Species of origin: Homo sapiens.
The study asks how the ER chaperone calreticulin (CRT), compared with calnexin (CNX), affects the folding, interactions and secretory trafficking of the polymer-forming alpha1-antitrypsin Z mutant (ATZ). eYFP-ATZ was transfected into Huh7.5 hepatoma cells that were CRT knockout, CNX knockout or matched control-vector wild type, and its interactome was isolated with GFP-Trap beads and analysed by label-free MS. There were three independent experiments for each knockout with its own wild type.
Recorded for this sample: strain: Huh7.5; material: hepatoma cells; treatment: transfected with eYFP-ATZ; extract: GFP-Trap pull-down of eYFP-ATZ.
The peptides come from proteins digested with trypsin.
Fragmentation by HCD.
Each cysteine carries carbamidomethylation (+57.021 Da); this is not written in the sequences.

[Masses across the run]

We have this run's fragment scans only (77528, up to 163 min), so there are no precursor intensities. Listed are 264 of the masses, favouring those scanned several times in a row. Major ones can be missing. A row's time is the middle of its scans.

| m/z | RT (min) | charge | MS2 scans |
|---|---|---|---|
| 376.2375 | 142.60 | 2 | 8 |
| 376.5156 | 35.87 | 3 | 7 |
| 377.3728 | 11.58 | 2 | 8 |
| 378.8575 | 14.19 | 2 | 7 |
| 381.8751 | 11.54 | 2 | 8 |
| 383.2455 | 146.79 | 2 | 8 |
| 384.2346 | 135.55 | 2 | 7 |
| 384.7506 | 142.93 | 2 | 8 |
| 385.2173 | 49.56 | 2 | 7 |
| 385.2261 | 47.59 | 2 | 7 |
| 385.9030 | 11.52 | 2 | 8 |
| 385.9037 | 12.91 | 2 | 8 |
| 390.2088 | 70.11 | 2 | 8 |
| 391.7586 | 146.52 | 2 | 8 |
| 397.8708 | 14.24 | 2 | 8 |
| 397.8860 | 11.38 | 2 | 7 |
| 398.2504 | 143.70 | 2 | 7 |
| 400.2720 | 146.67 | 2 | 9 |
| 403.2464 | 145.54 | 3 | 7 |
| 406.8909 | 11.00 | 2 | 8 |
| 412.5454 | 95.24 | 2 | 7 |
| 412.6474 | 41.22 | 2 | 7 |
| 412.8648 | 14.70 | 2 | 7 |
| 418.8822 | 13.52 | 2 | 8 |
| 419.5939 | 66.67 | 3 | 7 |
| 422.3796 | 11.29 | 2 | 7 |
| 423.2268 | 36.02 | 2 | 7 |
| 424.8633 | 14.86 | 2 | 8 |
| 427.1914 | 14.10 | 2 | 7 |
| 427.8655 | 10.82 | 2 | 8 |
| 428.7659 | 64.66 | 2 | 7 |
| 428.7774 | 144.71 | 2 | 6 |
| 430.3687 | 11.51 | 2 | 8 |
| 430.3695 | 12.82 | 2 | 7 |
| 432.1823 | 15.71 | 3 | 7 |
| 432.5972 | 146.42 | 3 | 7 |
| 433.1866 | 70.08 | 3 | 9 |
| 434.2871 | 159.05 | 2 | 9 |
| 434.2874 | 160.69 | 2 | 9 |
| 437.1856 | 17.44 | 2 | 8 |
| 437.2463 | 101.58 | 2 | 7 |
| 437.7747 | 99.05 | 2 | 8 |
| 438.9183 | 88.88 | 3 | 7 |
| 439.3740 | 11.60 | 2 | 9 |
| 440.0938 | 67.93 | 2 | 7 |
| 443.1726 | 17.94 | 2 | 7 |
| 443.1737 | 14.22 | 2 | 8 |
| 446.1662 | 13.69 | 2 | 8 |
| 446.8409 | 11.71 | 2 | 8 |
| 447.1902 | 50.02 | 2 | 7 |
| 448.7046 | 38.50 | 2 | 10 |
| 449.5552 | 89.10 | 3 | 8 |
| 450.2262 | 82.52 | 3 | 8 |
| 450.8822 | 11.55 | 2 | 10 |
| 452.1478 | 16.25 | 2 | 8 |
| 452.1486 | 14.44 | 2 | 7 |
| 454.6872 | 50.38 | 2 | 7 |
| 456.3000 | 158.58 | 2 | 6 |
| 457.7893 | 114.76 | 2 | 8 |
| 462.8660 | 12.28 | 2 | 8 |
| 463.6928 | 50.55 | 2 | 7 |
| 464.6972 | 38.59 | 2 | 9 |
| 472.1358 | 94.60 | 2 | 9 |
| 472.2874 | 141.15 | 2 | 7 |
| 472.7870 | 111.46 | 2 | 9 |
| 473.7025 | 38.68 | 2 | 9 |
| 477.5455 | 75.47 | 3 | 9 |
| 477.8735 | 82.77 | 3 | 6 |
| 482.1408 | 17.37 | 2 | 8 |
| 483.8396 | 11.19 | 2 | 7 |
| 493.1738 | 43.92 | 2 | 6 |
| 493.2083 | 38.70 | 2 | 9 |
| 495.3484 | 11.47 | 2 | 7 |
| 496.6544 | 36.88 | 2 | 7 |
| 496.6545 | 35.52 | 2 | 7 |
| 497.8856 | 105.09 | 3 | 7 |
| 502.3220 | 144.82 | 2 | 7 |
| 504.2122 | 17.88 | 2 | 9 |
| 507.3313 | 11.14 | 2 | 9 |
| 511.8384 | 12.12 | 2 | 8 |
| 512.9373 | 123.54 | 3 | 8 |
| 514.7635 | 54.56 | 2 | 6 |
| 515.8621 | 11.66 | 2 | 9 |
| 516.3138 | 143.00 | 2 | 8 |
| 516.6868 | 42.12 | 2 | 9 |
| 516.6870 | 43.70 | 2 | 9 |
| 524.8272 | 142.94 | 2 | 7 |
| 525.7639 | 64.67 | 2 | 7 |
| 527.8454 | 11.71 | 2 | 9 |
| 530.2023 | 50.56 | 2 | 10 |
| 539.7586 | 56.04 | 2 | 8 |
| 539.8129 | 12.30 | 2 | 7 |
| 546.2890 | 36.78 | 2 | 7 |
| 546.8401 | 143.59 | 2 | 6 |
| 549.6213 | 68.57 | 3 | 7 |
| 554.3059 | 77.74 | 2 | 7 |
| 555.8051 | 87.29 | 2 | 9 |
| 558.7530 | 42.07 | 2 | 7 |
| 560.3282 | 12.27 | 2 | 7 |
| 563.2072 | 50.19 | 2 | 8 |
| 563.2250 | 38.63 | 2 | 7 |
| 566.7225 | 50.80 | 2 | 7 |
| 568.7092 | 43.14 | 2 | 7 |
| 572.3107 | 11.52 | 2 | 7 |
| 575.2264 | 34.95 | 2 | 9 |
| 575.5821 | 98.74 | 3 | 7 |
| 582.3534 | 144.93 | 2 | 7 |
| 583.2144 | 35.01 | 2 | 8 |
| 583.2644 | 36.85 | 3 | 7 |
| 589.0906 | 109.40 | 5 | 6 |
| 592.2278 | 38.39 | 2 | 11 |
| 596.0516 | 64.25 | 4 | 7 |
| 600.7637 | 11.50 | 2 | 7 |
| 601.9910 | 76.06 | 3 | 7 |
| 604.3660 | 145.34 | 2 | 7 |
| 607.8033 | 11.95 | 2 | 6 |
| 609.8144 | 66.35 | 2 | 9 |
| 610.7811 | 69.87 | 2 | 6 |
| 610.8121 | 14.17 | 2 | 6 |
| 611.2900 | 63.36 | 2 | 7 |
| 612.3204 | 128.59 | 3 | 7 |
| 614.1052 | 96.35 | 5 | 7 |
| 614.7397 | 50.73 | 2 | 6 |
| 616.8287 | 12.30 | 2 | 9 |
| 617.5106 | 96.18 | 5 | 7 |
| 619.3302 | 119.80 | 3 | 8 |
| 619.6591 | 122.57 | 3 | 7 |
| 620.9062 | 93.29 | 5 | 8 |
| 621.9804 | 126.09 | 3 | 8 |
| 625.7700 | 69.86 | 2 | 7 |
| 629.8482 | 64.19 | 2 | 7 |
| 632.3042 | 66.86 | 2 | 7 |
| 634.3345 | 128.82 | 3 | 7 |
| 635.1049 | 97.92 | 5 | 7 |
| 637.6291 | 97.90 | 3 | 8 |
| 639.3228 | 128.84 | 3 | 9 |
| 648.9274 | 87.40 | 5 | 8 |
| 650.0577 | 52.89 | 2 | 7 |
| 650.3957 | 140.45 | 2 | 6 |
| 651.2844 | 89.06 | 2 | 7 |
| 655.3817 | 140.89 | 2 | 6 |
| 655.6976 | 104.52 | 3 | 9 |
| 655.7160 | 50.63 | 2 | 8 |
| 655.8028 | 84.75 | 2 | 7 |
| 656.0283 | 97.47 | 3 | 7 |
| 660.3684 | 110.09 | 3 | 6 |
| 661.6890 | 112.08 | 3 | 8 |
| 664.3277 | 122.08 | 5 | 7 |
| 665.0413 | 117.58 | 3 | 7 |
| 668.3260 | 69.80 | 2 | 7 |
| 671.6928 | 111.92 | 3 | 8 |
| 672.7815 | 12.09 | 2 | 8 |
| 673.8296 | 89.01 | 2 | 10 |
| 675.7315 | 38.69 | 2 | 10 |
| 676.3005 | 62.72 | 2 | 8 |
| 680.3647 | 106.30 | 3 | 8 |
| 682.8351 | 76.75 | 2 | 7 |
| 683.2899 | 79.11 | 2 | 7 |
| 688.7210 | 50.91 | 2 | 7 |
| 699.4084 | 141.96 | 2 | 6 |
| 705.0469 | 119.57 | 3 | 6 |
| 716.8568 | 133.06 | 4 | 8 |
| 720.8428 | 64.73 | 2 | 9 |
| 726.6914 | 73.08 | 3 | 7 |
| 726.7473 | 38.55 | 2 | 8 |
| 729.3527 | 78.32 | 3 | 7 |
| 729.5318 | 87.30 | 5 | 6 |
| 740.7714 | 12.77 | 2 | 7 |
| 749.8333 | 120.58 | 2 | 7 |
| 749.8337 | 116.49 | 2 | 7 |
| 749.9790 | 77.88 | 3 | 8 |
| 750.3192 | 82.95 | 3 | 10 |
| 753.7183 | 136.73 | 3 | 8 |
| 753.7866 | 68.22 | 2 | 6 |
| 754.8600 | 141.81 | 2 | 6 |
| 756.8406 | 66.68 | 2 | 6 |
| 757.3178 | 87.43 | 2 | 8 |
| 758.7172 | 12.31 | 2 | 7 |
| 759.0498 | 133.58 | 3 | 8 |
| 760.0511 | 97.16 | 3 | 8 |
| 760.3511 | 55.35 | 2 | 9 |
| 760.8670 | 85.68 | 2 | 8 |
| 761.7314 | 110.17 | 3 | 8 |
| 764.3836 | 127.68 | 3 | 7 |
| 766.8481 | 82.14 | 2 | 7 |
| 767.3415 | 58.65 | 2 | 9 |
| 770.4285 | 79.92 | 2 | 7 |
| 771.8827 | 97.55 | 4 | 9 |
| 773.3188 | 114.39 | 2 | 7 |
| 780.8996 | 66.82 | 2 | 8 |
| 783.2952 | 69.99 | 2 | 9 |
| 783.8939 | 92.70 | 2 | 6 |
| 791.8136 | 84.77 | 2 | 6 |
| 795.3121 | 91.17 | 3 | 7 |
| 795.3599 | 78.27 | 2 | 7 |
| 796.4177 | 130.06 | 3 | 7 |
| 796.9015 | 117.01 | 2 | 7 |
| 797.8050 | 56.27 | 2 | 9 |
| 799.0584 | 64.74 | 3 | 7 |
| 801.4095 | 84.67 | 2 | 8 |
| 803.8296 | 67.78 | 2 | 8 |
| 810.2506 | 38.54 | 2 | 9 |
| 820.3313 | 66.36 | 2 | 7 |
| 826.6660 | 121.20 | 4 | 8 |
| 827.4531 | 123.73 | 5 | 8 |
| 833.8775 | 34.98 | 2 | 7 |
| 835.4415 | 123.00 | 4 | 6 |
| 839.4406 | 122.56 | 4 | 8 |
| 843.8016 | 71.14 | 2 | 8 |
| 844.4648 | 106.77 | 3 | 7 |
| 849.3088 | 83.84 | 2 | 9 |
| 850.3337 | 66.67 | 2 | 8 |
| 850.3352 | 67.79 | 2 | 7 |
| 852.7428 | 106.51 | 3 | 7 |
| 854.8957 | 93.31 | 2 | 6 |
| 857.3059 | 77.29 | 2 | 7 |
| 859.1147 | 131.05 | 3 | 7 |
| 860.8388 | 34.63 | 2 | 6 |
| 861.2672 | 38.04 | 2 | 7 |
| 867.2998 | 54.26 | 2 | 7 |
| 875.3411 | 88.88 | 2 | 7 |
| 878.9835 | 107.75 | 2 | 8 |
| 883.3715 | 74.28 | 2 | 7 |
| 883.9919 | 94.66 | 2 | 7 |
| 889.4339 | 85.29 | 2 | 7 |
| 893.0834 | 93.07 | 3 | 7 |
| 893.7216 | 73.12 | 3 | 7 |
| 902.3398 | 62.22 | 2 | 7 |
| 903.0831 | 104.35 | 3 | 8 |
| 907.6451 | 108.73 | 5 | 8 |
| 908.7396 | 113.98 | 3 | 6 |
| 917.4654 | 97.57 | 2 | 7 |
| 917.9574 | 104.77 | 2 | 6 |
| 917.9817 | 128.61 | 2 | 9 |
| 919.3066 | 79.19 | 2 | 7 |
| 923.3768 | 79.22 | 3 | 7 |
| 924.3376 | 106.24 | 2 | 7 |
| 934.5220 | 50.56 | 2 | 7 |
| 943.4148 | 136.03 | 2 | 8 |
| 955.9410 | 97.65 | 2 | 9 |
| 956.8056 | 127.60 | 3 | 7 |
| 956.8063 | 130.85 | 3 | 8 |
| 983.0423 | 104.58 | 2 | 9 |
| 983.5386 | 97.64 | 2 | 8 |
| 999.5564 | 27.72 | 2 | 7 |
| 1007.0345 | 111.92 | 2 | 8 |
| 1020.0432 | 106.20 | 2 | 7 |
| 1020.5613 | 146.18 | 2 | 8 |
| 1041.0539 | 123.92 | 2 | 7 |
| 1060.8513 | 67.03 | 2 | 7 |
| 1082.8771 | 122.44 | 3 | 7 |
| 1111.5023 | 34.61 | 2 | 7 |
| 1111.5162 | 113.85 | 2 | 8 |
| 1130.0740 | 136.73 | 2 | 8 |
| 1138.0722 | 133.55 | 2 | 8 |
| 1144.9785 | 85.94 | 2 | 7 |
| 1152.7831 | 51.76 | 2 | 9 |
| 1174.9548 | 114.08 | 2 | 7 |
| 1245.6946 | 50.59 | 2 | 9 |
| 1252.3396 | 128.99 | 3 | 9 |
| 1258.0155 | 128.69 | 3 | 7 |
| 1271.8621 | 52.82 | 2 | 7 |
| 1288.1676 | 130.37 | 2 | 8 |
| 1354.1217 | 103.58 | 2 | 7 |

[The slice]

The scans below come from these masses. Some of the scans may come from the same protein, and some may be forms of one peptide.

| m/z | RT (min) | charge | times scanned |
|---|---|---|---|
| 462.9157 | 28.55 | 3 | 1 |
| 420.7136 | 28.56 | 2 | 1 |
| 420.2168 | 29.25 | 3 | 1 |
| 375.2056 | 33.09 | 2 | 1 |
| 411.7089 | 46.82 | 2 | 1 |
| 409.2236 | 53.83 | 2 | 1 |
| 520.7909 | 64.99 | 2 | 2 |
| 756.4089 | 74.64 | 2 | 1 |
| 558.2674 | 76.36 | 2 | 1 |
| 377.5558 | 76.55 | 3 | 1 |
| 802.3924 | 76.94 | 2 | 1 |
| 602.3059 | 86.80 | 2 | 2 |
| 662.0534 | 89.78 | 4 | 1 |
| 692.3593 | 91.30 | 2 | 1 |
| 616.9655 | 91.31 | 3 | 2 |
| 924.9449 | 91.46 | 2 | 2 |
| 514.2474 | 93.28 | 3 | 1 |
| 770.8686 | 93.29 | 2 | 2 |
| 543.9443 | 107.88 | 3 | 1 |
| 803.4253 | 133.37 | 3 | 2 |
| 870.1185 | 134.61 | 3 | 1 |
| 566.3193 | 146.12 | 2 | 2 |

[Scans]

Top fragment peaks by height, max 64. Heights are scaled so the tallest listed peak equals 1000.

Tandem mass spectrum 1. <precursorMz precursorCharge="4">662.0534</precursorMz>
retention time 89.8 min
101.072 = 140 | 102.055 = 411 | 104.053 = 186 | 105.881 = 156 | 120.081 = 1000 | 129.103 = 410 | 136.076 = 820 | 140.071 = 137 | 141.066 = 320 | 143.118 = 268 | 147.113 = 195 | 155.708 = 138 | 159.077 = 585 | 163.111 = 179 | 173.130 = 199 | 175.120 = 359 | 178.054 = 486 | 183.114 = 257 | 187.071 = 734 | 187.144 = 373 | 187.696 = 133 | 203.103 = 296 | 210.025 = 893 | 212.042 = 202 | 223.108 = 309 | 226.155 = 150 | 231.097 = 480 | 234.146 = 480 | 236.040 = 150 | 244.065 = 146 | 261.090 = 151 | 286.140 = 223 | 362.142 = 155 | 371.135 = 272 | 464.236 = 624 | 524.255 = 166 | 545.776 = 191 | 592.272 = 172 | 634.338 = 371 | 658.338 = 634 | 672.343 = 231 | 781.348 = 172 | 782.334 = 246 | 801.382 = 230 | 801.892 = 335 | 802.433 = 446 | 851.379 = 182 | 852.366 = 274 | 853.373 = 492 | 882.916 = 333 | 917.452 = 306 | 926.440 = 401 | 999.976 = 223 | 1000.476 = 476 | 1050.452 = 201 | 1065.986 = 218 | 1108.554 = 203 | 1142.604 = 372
Assignment: GEVTEMFSYEESNPKDPAAVTESK
Match confidence: 99%
Source protein: Signal peptide peptidase (HM13, Q8TCT9)
Fragment annotation:
imm. E	102.055
imm. M	104.053
imm. F	120.081
y1-H2O	129.103
imm. Y	136.076
y1	147.113
a2	159.077
b2	187.071
internal-TE-CO	203.103
internal-PK	226.155
internal-TE	231.097
y2	234.146
internal-EM	261.090
b3	286.140
y4	464.236
y6	634.338
y13(2+)	672.343
y15(2+)	801.382
y8	802.433
y16(2+)	882.916
y9	917.452
y17(2+)	926.440
y18(2+)	999.976
y18(2+) isotope	1000.476
y11	1142.604

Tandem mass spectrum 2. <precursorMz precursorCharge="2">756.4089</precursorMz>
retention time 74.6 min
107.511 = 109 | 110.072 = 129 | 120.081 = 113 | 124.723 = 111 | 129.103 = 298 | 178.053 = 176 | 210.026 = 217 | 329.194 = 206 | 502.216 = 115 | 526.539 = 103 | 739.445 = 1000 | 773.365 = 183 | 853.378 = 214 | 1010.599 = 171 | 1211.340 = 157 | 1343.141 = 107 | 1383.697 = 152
Assignment: KEEDSAIPITVPGR
Match confidence: 90%
Source protein: AT-rich interactive domain-containing protein 3A (ARID3A, Q99856)
Fragment annotation:
y3	329.194
b4	502.216
y7	739.445
b7	773.365
b8-NH3	853.378
y10	1010.599
y13	1383.697

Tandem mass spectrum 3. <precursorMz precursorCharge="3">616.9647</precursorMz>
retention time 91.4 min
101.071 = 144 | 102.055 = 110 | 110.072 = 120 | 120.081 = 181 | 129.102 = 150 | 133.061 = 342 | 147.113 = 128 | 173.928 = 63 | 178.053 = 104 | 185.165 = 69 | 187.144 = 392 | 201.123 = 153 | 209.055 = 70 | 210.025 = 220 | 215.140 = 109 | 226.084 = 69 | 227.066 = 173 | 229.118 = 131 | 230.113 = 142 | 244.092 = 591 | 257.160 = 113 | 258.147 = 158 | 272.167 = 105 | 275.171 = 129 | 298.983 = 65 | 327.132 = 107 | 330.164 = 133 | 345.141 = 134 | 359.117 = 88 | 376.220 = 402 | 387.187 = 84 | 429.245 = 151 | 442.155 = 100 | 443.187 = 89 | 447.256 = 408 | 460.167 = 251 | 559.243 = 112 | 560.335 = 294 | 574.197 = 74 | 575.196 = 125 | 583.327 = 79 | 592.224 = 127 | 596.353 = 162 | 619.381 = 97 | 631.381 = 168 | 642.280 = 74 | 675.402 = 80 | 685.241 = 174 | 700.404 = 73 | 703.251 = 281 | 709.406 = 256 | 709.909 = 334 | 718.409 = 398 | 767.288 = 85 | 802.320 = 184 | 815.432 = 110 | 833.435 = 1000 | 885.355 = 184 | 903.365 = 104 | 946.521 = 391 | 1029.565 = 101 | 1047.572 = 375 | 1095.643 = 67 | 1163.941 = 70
Assignment: DQTDDQVTIDSALATQK
Match confidence: 99%
Source protein: Isocitrate dehydrogenase [NADP], mitochondrial (IDH2, P48735)
Fragment annotation:
imm. Q	101.071
y1-H2O	129.102
y1	147.113
internal-TI-CO	187.144
internal-VT	201.123
internal-TI	215.140
b2-H2O	226.084
b2-NH3	227.066
internal-ID	229.118
internal-QT	230.113
b2	244.092
y2-H2O	257.160
y2-NH3	258.147
y2	275.171
b3-H2O	327.132
internal-TID	330.164
b3	345.141
internal-DDQ	359.117
y3	376.220
internal-IDSA	387.187
y4-H2O	429.245
b4-H2O	442.155
y4	447.256
b4	460.167
y5	560.335
b5	575.196
y6	631.381
b6-H2O	685.241
y7-H2O	700.404
b6	703.251
y7	718.409
b7	802.320
y8-H2O	815.432
y8	833.435
b8-H2O	885.355
b8	903.365
y9	946.521
y10-H2O	1029.565
y10	1047.572

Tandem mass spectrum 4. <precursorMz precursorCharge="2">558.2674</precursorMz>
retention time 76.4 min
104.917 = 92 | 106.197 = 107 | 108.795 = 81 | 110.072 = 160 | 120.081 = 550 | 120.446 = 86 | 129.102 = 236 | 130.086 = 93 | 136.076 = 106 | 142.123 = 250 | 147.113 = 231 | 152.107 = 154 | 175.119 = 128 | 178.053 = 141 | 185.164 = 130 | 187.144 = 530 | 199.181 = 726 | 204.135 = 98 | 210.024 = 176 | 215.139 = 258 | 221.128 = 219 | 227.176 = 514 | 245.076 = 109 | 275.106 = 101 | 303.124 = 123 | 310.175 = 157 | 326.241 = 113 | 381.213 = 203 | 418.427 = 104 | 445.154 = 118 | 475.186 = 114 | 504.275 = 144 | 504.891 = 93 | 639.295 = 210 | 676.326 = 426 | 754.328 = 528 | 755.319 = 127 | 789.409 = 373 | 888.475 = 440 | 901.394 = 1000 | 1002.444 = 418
Assignment: LTFDEEAYK
Match confidence: 99%
Source protein: Protein HTATIP2 (HTATIP2, Q9BUP3)
Fragment annotation:
imm. F	120.081
y1-H2O	129.102
y1-NH3	130.086
imm. Y	136.076
y1	147.113
a2	187.144
b2	215.139
internal-DE	245.076
y2	310.175
y3	381.213
internal-DEEA	445.154
y5	639.295
y6	754.328
y7	901.394
y8	1002.444

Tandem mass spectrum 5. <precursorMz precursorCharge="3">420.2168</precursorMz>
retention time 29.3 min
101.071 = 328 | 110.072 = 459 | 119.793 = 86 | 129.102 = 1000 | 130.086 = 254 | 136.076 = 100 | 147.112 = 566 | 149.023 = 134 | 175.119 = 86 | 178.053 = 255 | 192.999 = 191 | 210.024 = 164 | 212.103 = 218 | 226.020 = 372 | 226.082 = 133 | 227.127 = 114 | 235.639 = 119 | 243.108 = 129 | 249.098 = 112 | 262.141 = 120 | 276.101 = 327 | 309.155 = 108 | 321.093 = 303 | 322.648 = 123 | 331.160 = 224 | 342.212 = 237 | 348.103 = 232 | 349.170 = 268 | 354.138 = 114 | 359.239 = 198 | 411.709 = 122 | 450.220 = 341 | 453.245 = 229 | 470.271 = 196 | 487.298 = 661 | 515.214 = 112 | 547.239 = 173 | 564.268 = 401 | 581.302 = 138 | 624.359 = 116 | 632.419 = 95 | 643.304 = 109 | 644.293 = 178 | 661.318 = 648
Assignment: KVNQQPNTSDK
Match confidence: 99%
Source protein: Ubiquitin carboxyl-terminal hydrolase 14 (USP14, P54578)
Fragment annotation:
imm. Q	101.071
y1-H2O	129.102
y1-NH3	130.086
y1	147.112
internal-PN	212.103
b4-NH3(2+)	227.127
b4(2+)	235.639
internal-NQ	243.108
y2	262.141
y6-NH3(2+)	322.648
y6(2+)	331.160
b3	342.212
y3	349.170
y4	450.220
b4-NH3	453.245
b4	470.271
y5-NH3	547.239
y5	564.268
b5-NH3	581.302
y6-H2O	643.304
y6-NH3	644.293
y6	661.318

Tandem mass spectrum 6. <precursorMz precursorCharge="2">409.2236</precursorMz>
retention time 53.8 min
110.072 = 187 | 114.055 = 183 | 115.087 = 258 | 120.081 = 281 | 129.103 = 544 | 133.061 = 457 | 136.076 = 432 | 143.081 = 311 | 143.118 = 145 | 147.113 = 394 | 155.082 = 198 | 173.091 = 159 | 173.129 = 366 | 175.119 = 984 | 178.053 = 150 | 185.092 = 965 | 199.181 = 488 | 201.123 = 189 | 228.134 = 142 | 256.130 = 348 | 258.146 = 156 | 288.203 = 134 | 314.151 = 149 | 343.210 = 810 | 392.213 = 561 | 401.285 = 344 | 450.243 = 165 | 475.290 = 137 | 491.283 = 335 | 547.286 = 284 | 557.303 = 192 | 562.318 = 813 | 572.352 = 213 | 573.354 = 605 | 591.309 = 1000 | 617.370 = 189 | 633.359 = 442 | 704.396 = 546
Assignment: (+42.01)-AAAAVSSAK
Match confidence: 99%
Source protein: 5-formyltetrahydrofolate cyclo-ligase (MTHFS, P49914)
Fragment annotation:
b1	114.055
y1-H2O	129.103
y1	147.113
b2	185.092
y2-NH3	201.123
a3	228.134
b3	256.130
internal-AVS	258.146
y4	392.213
y5	491.283
y6	562.318
y7	633.359
y8	704.396

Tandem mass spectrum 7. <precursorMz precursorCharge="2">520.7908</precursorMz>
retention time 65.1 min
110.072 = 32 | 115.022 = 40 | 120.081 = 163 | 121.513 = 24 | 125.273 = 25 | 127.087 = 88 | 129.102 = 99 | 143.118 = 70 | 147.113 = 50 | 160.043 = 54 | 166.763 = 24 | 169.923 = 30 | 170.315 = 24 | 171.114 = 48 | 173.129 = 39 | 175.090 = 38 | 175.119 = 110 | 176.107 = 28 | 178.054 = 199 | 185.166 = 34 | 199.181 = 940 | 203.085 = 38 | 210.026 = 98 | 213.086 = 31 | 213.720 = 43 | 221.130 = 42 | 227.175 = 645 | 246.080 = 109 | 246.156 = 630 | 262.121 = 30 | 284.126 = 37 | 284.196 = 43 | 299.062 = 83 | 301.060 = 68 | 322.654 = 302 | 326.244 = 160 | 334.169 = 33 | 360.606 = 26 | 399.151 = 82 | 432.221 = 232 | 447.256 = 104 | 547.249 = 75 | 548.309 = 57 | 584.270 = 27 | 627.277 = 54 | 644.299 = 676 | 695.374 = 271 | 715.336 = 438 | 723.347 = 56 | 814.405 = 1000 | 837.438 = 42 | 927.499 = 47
Assignment: LIVAPDADAR
Match confidence: 99%
Source protein: Zinc transporter 7 (SLC30A7, Q8NEW0)
Fragment annotation:
internal-VA-CO	143.118
internal-VA	171.114
y1	175.119
a2	199.181
internal-PD	213.086
b2	227.175
y2	246.156
internal-APD	284.126
internal-IVA	284.196
y6(2+)	322.654
b3	326.244
internal-PDAD	399.151
y4	432.221
y5	547.249
y6-NH3	627.277
y6	644.299
y7	715.336
y8	814.405
y9	927.499

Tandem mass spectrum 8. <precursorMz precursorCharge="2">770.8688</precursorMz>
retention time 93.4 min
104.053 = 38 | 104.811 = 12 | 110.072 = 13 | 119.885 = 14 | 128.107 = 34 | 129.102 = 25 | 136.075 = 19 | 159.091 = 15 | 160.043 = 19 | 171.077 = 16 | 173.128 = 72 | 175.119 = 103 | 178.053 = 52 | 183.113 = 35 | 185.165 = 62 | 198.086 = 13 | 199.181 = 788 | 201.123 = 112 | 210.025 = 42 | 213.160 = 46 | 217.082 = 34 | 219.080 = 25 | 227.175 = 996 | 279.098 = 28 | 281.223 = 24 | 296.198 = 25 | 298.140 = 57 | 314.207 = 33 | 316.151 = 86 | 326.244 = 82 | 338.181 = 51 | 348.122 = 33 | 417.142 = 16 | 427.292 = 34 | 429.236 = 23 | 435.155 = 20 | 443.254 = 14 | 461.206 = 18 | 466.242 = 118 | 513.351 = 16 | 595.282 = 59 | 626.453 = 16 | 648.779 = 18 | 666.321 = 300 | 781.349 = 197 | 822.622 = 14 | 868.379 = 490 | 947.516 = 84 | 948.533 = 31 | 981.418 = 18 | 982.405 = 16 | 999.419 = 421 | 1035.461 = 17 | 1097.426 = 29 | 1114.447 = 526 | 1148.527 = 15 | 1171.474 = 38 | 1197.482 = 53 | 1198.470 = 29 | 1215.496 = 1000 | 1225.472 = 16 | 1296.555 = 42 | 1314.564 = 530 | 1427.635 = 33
Assignment: LLVTDMSDAEQYR
Match confidence: 99%
Source protein: Histone acetyltransferase type B catalytic subunit (HAT1, O14929)
Fragment annotation:
imm. M	104.053
imm. Y	136.075
internal-VT-CO	173.128
y1	175.119
internal-VT-H2O	183.113
internal-LV-CO	185.165
a2	199.181
internal-VT	201.123
internal-LV	213.160
internal-TD	217.082
internal-MS	219.080
b2	227.175
internal-LVT-H2O	296.198
internal-VTD-H2O	298.140
internal-LVT	314.207
internal-VTD	316.151
b3	326.244
y2	338.181
internal-TDM	348.122
b4	427.292
internal-LVTD	429.236
internal-TDMS	435.155
y3	466.242
y4	595.282
y11-H2O(2+)	648.779
y5	666.321
y6	781.349
y7	868.379
y8-H2O	981.418
y8	999.419
y9-NH3	1097.426
y9	1114.447
y10-H2O	1197.482
y10-NH3	1198.470
y10	1215.496
y11-H2O	1296.555
y11	1314.564
y12	1427.635

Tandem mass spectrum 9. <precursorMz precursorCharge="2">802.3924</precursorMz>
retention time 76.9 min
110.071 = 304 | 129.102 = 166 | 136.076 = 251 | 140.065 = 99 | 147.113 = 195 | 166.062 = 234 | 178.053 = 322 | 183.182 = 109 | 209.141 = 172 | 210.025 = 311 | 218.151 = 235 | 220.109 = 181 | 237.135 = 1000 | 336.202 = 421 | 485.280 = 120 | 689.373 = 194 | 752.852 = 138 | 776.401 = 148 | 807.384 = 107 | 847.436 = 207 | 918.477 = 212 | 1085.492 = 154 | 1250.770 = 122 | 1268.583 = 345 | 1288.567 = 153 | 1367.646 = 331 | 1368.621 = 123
Assignment: VHVTQEDFEMAVAK
Match confidence: 90%
Source protein: 26S proteasome regulatory subunit 8 (PSMC5, P62195)
Fragment annotation:
imm. H	110.071
y1-H2O	129.102
y1	147.113
a2	209.141
y2	218.151
b2	237.135
b3	336.202
y13(2+)	752.852
b9	1085.492
y11	1268.583
y12	1367.646
b12-H2O	1368.621

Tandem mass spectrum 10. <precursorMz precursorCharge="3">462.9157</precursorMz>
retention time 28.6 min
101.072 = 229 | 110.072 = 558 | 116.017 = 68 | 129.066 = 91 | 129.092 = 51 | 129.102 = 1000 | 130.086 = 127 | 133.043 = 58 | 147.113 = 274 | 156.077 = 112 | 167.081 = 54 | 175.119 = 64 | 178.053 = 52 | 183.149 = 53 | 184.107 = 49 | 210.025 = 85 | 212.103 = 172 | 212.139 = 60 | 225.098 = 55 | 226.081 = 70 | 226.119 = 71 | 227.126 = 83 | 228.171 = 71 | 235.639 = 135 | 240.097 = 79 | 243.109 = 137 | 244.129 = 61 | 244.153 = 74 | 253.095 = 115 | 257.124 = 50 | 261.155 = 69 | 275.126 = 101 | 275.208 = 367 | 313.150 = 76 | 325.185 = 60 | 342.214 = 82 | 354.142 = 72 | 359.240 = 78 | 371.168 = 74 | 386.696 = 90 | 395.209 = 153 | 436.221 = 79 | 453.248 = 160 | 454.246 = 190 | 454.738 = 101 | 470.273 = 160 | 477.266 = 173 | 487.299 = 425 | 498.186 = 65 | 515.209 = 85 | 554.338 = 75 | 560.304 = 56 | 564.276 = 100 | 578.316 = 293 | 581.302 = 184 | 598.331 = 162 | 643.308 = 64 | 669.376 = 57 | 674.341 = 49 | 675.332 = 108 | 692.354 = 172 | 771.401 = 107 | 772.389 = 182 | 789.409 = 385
Against scan 5, this peptide measures about 128.10 Da heavier. Shared peaks include scan 5's b3, b4, b4(2+) and y1. Shifted by that mass, divided by the ion's charge: that scan's y3 to 477.266 (y4 here), y4 to 578.316 (y5 here), y5 to 692.354 (y6 here), y6 to 789.409 (y7 here), y6(2+) to 395.209 (y7(2+) here).
Assignment: KVNQQPNTSDKK
Match confidence: 99%
Source protein: Ubiquitin carboxyl-terminal hydrolase 14 (USP14, P54578)
Fragment annotation:
imm. Q	101.072
y1-H2O	129.102
y1-NH3	130.086
y1	147.113
internal-PN-CO	184.107
internal-PN	212.103
internal-QP	226.119
b4-NH3(2+)	227.126
b2	228.171
b4(2+)	235.639
internal-NQ	243.109
internal-DK	244.129
internal-QQ	257.124
y2	275.208
internal-PNT	313.150
b3-NH3	325.185
b3	342.214
internal-NQQ	371.168
y7-NH3(2+)	386.696
y7(2+)	395.209
b4-NH3	453.248
b4	470.273
y4	477.266
internal-PNTSD	515.209
y5-H2O	560.304
y5	578.316
b5-NH3	581.302
b5	598.331
internal-PNTSDK	643.308
y6-H2O	674.341
y6-NH3	675.332
y6	692.354
y7-H2O	771.401
y7-NH3	772.389
y7	789.409

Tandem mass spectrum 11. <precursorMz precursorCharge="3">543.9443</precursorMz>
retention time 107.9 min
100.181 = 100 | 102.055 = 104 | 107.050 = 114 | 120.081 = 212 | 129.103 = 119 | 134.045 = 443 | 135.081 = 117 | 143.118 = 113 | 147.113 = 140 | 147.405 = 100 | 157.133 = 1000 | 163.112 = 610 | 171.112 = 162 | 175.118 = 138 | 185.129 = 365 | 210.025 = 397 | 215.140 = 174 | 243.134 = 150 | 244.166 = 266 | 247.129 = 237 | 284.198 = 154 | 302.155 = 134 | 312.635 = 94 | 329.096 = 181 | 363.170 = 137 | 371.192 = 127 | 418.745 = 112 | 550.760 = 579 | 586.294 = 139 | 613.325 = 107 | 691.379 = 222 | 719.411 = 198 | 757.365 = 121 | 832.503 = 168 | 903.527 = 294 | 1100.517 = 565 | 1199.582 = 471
Assignment: IEQKEELDDVIALD
Match confidence: 99%
Source protein: SUMO-activating enzyme subunit 2 (UBA2, Q9UBT2)
Fragment annotation:
imm. E	102.055
y1	134.045
a2	215.140
b2	243.134
y2	247.129
internal-VIA	284.198
b3	371.192
b9(2+)	550.760
b6	757.365
b9	1100.517
b10	1199.582

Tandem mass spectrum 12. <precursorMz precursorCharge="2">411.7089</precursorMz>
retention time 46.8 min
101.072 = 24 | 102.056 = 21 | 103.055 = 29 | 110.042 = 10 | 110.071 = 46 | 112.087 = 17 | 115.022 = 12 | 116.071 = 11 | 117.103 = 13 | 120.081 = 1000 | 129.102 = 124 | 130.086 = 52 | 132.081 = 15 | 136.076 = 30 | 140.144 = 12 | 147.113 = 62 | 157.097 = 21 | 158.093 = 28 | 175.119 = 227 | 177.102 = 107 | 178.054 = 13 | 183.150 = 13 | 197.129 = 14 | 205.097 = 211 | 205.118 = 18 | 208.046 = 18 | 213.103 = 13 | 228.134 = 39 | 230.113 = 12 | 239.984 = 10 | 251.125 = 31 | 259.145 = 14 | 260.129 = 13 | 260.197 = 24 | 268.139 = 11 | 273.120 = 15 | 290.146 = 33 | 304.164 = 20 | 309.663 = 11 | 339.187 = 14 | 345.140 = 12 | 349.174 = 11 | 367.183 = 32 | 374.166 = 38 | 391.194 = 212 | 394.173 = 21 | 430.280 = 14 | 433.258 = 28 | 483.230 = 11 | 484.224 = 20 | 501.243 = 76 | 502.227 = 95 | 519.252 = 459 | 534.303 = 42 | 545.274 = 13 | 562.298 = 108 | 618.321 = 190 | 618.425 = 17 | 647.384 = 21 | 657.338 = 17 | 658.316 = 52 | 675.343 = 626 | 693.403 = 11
Assignment: FGVQTDR
Match confidence: 85%
Other candidates: none of these (confidence 15%)
Fragment annotation:
imm. Q	101.072
imm. R-NH3	112.087
imm. F	120.081
internal-GV-CO	129.102
internal-GV	157.097
y1-NH3	158.093
y1	175.119
a2	177.102
b2	205.097
internal-VQ	228.134
internal-QT	230.113
y4-H2O(2+)	251.125
y4(2+)	260.129
y2-NH3	273.120
y2	290.146
b3	304.164
y5(2+)	309.663
internal-QTD	345.140
y3-NH3	374.166
y3	391.194
y4-H2O	501.243
y4-NH3	502.227
y4	519.252
y5	618.321
y6-H2O	657.338
y6-NH3	658.316
y6	675.343

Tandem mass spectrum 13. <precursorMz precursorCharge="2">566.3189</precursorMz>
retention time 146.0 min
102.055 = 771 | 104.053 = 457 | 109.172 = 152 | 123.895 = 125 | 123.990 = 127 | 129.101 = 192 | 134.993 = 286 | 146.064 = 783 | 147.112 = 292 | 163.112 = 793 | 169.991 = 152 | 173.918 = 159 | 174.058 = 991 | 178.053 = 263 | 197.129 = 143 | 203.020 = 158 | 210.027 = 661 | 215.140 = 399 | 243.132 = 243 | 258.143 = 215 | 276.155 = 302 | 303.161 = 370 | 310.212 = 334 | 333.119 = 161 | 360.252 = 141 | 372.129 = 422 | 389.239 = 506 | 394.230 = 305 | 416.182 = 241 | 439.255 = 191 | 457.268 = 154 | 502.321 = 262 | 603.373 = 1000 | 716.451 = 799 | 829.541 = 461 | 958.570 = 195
Assignment: (+42.01)-MELITILEK
Match confidence: 99%
Source protein: Importin subunit beta-1 (KPNB1, Q14974)
Fragment annotation:
imm. E	102.055
imm. M	104.053
y1-H2O	129.101
a1	146.064
y1	147.112
b1	174.058
internal-IT-H2O	197.129
internal-IT	215.140
internal-EL	243.132
y2-H2O	258.143
y2	276.155
y3	389.239
b3	416.182
internal-ELIT	457.268
y4	502.321
y5	603.373
y6	716.451
y7	829.541
y8	958.570

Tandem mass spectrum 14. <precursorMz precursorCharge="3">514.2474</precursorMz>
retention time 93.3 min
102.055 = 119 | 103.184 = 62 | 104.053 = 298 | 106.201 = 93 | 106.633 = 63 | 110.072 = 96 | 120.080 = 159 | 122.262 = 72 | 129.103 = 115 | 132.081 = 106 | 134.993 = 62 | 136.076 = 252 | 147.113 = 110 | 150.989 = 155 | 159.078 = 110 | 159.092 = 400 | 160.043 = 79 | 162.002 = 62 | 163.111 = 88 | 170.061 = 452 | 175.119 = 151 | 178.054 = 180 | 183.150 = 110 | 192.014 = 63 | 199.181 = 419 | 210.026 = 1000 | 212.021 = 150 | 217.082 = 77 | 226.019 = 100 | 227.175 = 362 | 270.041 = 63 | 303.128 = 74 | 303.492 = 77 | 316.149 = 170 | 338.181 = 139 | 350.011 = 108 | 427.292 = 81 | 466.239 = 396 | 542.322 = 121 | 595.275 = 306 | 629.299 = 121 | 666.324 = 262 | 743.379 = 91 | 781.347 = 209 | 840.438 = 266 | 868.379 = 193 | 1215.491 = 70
Same neutral mass as scan 8, at another charge and at about the same time. Shared peaks include that scan's y1, y2, y3, y4, y5, y6, y7 and y10.
Assignment: LLVTDMSDAEQYR
Match confidence: 99%
Source protein: Histone acetyltransferase type B catalytic subunit (HAT1, O14929)
Fragment annotation:
imm. E	102.055
imm. M	104.053
imm. Y	136.076
y1	175.119
a2	199.181
b2	227.175
internal-VTD	316.149
y2	338.181
b4	427.292
y3	466.239
b5	542.322
y4	595.275
y5	666.324
y6	781.347
y7	868.379
y10	1215.491

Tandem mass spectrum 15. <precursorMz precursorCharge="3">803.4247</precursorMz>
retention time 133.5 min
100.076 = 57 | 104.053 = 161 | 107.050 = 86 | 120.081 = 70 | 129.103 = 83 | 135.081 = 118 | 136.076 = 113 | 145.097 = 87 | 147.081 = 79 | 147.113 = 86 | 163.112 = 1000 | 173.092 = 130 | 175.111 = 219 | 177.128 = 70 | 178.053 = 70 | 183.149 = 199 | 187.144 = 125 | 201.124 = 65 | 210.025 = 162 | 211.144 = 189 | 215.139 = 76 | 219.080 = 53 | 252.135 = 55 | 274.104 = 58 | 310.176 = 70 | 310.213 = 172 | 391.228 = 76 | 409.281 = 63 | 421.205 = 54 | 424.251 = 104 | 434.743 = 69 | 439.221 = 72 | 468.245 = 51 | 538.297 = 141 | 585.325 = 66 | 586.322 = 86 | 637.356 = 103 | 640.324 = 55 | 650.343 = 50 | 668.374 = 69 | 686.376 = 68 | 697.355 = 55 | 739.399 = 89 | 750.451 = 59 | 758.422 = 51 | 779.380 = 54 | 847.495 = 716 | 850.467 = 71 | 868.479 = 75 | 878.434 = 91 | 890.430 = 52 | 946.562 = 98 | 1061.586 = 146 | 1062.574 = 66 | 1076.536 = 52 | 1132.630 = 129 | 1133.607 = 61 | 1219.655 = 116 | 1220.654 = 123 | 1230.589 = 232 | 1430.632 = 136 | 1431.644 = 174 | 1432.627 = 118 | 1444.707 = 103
Assignment: ATPLSSTVTLSMSADVPLVVEYK
Match confidence: 99%
Source protein: Proliferating cell nuclear antigen (PCNA, P12004)
Fragment annotation:
imm. M	104.053
y1-H2O	129.103
imm. Y	136.076
a2	145.097
y2-NH3(2+)	147.081
y1	147.113
b2	173.092
b3-H2O	252.135
internal-SAD	274.104
y2	310.176
internal-VPL	310.213
internal-VPLV	409.281
y3-H2O	421.205
y7(2+)	424.251
y3	439.221
y4	538.297
internal-PLSSTV	585.325
y5	637.356
b7-H2O	640.324
b8-H2O	739.399
y6	750.451
y7	847.495
y8	946.562
y9	1061.586
y10	1132.630
y11	1219.655
y11 isotope	1220.654
b15-H2O	1444.707

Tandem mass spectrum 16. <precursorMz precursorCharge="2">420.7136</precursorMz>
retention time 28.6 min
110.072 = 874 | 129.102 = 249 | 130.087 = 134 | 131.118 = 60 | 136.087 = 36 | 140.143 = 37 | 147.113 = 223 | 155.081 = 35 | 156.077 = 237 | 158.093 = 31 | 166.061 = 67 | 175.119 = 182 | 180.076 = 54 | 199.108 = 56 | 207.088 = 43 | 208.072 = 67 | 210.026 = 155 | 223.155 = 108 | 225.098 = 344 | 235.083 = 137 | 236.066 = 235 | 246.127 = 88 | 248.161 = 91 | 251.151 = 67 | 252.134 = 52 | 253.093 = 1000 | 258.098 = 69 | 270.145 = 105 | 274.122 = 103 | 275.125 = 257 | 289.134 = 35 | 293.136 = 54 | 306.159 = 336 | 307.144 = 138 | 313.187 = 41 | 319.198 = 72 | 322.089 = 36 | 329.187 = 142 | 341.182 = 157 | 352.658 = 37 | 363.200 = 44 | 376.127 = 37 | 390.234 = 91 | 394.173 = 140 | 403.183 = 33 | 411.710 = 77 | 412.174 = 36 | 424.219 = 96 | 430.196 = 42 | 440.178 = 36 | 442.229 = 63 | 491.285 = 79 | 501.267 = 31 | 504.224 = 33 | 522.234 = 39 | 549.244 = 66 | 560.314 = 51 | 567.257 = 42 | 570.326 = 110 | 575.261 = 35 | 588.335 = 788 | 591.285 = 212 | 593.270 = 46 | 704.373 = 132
Assignment: DHPTAATK
Match confidence: 99%
Source protein: Pyruvate carboxylase, mitochondrial (PC, P11498)
Fragment annotation:
imm. H	110.072
y1-H2O	129.102
y1-NH3	130.087
y1	147.113
internal-PT	199.108
a2	225.098
b2-H2O	235.083
y2	248.161
internal-PTA-H2O	252.134
b2	253.093
internal-PTA	270.145
y3	319.198
internal-PTAA	341.182
y7(2+)	363.200
y4	390.234
precursor-H2O(2+)	411.710
internal-PTAAT	442.229
y5	491.285
b5-H2O	504.224
b5	522.234
y6-H2O	570.326
b6-H2O	575.261
y6	588.335
b6	593.270

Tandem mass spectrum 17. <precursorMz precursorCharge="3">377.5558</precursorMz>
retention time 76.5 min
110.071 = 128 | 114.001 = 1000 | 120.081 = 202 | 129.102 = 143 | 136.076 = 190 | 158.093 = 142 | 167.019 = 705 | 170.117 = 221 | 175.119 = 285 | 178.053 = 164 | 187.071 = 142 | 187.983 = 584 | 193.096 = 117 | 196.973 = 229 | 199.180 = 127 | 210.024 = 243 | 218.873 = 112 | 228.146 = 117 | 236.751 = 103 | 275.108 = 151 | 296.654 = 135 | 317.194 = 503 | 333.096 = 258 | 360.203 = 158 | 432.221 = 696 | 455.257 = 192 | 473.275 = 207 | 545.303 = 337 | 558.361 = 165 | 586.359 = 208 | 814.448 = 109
Assignment: KGLSSILDAAR
Match confidence: 99%
Source protein: Rho guanine nucleotide exchange factor 1 (ARHGEF1, Q92888)
Fragment annotation:
y1-NH3	158.093
y1	175.119
y2-H2O	228.146
y3	317.194
y4	432.221
b5-H2O	455.257
b5	473.275
y5	545.303
a6	558.361
b6	586.359
y8-H2O	814.448

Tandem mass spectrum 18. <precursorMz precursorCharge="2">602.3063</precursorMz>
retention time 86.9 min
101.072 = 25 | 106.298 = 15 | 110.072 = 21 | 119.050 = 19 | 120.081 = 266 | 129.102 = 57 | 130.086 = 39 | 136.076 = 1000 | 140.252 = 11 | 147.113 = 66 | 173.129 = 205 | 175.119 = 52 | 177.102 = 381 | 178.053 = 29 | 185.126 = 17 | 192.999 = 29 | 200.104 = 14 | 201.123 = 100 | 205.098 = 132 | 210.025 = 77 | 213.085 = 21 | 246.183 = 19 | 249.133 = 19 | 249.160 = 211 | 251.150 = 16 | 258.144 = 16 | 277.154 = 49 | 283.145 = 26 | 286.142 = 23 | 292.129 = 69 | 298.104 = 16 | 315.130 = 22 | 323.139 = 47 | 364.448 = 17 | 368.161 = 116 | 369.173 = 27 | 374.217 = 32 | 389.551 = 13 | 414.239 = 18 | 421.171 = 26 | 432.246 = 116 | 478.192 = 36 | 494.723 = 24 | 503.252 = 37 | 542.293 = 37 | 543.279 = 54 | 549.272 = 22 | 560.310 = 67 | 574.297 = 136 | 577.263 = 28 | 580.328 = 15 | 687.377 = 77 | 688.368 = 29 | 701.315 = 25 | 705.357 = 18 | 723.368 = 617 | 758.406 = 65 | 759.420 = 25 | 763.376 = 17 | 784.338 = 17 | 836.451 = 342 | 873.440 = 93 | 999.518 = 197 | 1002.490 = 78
Assignment: GFYIYQEGVK
Match confidence: 99%
Source protein: Trifunctional enzyme subunit alpha, mitochondrial (HADHA, P40939)
Fragment annotation:
imm. Q	101.072
imm. F	120.081
y1-H2O	129.102
y1-NH3	130.086
imm. Y	136.076
y1	147.113
a2	177.102
b2	205.098
y2	246.183
internal-YI-CO	249.160
internal-YI	277.154
internal-EGV	286.142
internal-YQ	292.129
internal-QEG	315.130
b3	368.161
y4-H2O	414.239
internal-YQE	421.171
y4	432.246
internal-YQEG	478.192
y5-H2O	542.293
y5-NH3	543.279
y5	560.310
y6-H2O	705.357
y6	723.368
y7	836.451
y8	999.518

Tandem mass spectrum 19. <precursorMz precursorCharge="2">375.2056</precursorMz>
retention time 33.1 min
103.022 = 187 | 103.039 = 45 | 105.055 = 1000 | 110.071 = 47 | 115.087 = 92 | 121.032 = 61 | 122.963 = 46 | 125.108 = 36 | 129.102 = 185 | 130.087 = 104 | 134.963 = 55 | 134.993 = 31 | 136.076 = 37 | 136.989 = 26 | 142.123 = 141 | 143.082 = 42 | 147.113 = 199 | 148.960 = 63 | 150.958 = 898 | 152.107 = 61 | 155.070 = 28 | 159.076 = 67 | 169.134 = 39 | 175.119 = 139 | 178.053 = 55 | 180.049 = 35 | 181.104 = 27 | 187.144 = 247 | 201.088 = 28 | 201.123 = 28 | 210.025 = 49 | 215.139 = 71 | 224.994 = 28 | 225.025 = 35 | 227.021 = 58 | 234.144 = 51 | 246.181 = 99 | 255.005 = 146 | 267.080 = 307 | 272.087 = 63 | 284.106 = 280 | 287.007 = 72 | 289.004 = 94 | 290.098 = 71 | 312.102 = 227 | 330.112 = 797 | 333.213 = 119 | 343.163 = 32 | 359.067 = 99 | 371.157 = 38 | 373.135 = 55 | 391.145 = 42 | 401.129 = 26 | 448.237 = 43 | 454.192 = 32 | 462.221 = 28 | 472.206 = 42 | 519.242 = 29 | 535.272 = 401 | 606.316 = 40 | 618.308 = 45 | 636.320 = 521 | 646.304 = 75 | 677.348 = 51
Assignment: LTSDSVK
Match confidence: 99%
Source protein: Pyruvate carboxylase, mitochondrial (PC, P11498)
Fragment annotation:
y1-H2O	129.102
y1-NH3	130.087
y1	147.113
a2	187.144
b2	215.139
y2	246.181
internal-SDS-H2O	272.087
internal-SDS	290.098
y3	333.213
internal-TSDS	391.145
y4	448.237
y5	535.272
y6-H2O	618.308
y6	636.320

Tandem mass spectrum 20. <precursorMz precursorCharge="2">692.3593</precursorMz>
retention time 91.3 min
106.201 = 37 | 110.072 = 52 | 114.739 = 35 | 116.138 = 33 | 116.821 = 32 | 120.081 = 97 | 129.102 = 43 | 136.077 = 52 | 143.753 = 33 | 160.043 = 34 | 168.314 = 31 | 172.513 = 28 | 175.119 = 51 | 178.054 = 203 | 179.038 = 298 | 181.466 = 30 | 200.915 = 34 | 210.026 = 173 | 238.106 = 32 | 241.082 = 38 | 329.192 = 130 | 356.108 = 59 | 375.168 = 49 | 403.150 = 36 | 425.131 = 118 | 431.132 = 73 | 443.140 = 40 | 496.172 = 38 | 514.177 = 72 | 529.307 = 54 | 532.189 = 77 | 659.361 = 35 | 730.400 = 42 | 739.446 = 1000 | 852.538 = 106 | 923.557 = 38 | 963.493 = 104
Assignment: EEDSAIPITVPGR
Match confidence: 99%
Source protein: AT-rich interactive domain-containing protein 3A (ARID3A, Q99856)
Fragment annotation:
y1	175.119
b2-H2O	241.082
y3	329.192
b3-H2O	356.108
b4-H2O	443.140
b5-H2O	514.177
y5	529.307
b5	532.189
y7	739.446
y8	852.538
y9	923.557

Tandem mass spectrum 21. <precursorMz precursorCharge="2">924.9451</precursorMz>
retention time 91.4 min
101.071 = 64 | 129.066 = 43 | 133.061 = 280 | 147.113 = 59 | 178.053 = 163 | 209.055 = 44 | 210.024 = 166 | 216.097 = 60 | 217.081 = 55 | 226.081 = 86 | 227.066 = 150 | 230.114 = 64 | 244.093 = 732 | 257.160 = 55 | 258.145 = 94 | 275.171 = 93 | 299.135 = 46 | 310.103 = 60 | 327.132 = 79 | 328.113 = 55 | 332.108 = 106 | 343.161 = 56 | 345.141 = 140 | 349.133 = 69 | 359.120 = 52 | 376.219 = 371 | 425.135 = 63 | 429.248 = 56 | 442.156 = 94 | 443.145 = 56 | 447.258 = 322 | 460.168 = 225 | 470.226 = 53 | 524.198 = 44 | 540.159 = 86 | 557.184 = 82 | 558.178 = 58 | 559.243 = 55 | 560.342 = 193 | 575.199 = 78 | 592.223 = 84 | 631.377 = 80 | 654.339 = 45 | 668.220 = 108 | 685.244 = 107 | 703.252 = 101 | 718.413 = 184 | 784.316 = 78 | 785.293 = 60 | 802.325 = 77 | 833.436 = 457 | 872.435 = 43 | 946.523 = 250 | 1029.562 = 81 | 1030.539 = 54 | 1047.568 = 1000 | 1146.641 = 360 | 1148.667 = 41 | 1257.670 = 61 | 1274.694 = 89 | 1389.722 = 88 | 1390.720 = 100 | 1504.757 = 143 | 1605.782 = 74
Same neutral mass as scan 3, in a different charge state and at about the same time. The peaks in common include that scan's y3, y4, y5, y6, y7, y8, y9 and y10.
Assignment: DQTDDQVTIDSALATQK
Match confidence: 99%
Source protein: Isocitrate dehydrogenase [NADP], mitochondrial (IDH2, P48735)
Fragment annotation:
imm. Q	101.071
y1	147.113
a2	216.097
internal-TD	217.081
b2-H2O	226.081
b2-NH3	227.066
internal-QT	230.114
b2	244.093
y2-H2O	257.160
y2-NH3	258.145
y2	275.171
b3-H2O	327.132
b3-NH3	328.113
internal-TDD	332.108
internal-DQV	343.161
b3	345.141
internal-DDQ	359.120
y3	376.219
y4-H2O	429.248
b4-H2O	442.156
b4-NH3	443.145
y4	447.258
b4	460.168
b5-H2O	557.184
y5	560.342
b5	575.199
y6	631.377
b6-H2O	685.244
b6	703.252
y7	718.413
b7-H2O	784.316
b7-NH3	785.293
b7	802.325
y8	833.436
y9	946.523
y10-H2O	1029.562
y10-NH3	1030.539
y10	1047.568
y11	1146.641
y12-NH3	1257.670
y12	1274.694
y13	1389.722
y13 isotope	1390.720
y14	1504.757
y15	1605.782

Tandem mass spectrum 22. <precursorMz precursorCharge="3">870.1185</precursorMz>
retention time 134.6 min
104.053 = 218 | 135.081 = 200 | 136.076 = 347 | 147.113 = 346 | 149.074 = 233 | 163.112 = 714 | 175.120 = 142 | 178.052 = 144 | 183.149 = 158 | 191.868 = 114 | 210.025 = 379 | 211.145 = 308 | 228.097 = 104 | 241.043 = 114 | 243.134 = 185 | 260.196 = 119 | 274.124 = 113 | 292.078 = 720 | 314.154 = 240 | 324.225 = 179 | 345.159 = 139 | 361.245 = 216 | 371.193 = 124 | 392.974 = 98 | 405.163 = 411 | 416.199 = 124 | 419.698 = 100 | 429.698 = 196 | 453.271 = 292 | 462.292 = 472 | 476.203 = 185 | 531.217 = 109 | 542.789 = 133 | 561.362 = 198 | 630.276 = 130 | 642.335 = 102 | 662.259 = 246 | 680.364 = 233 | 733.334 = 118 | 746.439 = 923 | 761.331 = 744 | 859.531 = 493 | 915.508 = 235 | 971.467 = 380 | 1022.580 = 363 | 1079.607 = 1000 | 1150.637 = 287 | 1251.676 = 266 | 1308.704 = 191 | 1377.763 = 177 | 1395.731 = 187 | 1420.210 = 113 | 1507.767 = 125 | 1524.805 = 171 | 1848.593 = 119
Assignment: MCLAADVPLIESGTAGYLGQVTTIK
Match confidence: 99%
Source protein: SUMO-activating enzyme subunit 2 (UBA2, Q9UBT2)
Fragment annotation:
imm. M	104.053
imm. Y	136.076
y1	147.113
internal-PL-CO	183.149
internal-PL	211.145
internal-IE	243.134
y2	260.196
internal-CL	274.124
b2	292.078
internal-PLI	324.225
internal-CLA	345.159
y3	361.245
internal-LAAD	371.193
b3	405.163
internal-PLIE	453.271
y4	462.292
b4	476.203
y5	561.362
b6	662.259
a7	733.334
y7	746.439
b7	761.331
y8	859.531
y18-H2O(2+)	915.508
b9	971.467
y9	1022.580
y10	1079.607
y11	1150.637
y12	1251.676
y13	1308.704
y14-H2O	1377.763
y14	1395.731
y15-NH3	1507.767
y15	1524.805

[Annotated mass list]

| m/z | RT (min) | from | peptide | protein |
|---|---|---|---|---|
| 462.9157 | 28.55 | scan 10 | KVNQQPNTSDKK | USP14 |
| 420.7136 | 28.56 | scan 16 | DHPTAATK | PC |
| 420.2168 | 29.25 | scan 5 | KVNQQPNTSDK | USP14 |
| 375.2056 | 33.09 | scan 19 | LTSDSVK | PC |
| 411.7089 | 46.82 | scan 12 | FGVQTDR | - |
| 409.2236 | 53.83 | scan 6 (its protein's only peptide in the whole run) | (+42.01)-AAAAVSSAK | MTHFS (rests on one peptide) |
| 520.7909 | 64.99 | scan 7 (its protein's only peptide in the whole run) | LIVAPDADAR | SLC30A7 (rests on one peptide) |
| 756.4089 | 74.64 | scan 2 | KEEDSAIPITVPGR | ARID3A |
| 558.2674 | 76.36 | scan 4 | LTFDEEAYK | HTATIP2 |
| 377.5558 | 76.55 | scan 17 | KGLSSILDAAR | ARHGEF1 |
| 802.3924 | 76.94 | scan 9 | VHVTQEDFEMAVAK | PSMC5 |
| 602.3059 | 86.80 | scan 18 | GFYIYQEGVK | HADHA |
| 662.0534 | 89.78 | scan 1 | GEVTEMFSYEESNPKDPAAVTESK | HM13 |
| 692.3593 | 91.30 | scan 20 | EEDSAIPITVPGR | ARID3A |
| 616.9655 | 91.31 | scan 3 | DQTDDQVTIDSALATQK | IDH2 |
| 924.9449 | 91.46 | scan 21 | DQTDDQVTIDSALATQK | IDH2 |
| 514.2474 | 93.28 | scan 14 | LLVTDMSDAEQYR | HAT1 |
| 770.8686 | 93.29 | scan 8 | LLVTDMSDAEQYR | HAT1 |
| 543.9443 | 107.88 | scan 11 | IEQKEELDDVIALD | UBA2 |
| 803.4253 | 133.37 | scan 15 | ATPLSSTVTLSMSADVPLVVEYK | PCNA |
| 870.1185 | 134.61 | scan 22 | MCLAADVPLIESGTAGYLGQVTTIK | UBA2 |
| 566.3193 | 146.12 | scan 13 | (+42.01)-MELITILEK | KPNB1 |

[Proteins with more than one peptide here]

- Scans 2 and 20: 2 peptides of AT-rich interactive domain-containing protein 3A (ARID3A, Q99856). These scans cover residues 399-412 of its 593 residues.
- Scans 5 and 10: 2 peptides of Ubiquitin carboxyl-terminal hydrolase 14 (USP14, P54578). These scans cover residues 381-392 of its 494 residues.
- Scans 11 and 22: 2 peptides of SUMO-activating enzyme subunit 2 (UBA2, Q9UBT2). These scans cover residues 128-152 and 627-640 of its 640 residues.
- Scans 16 and 19: 2 peptides of Pyruvate carboxylase, mitochondrial (PC, P11498). These scans cover residues 291-297 and 435-442 of its 1178 residues.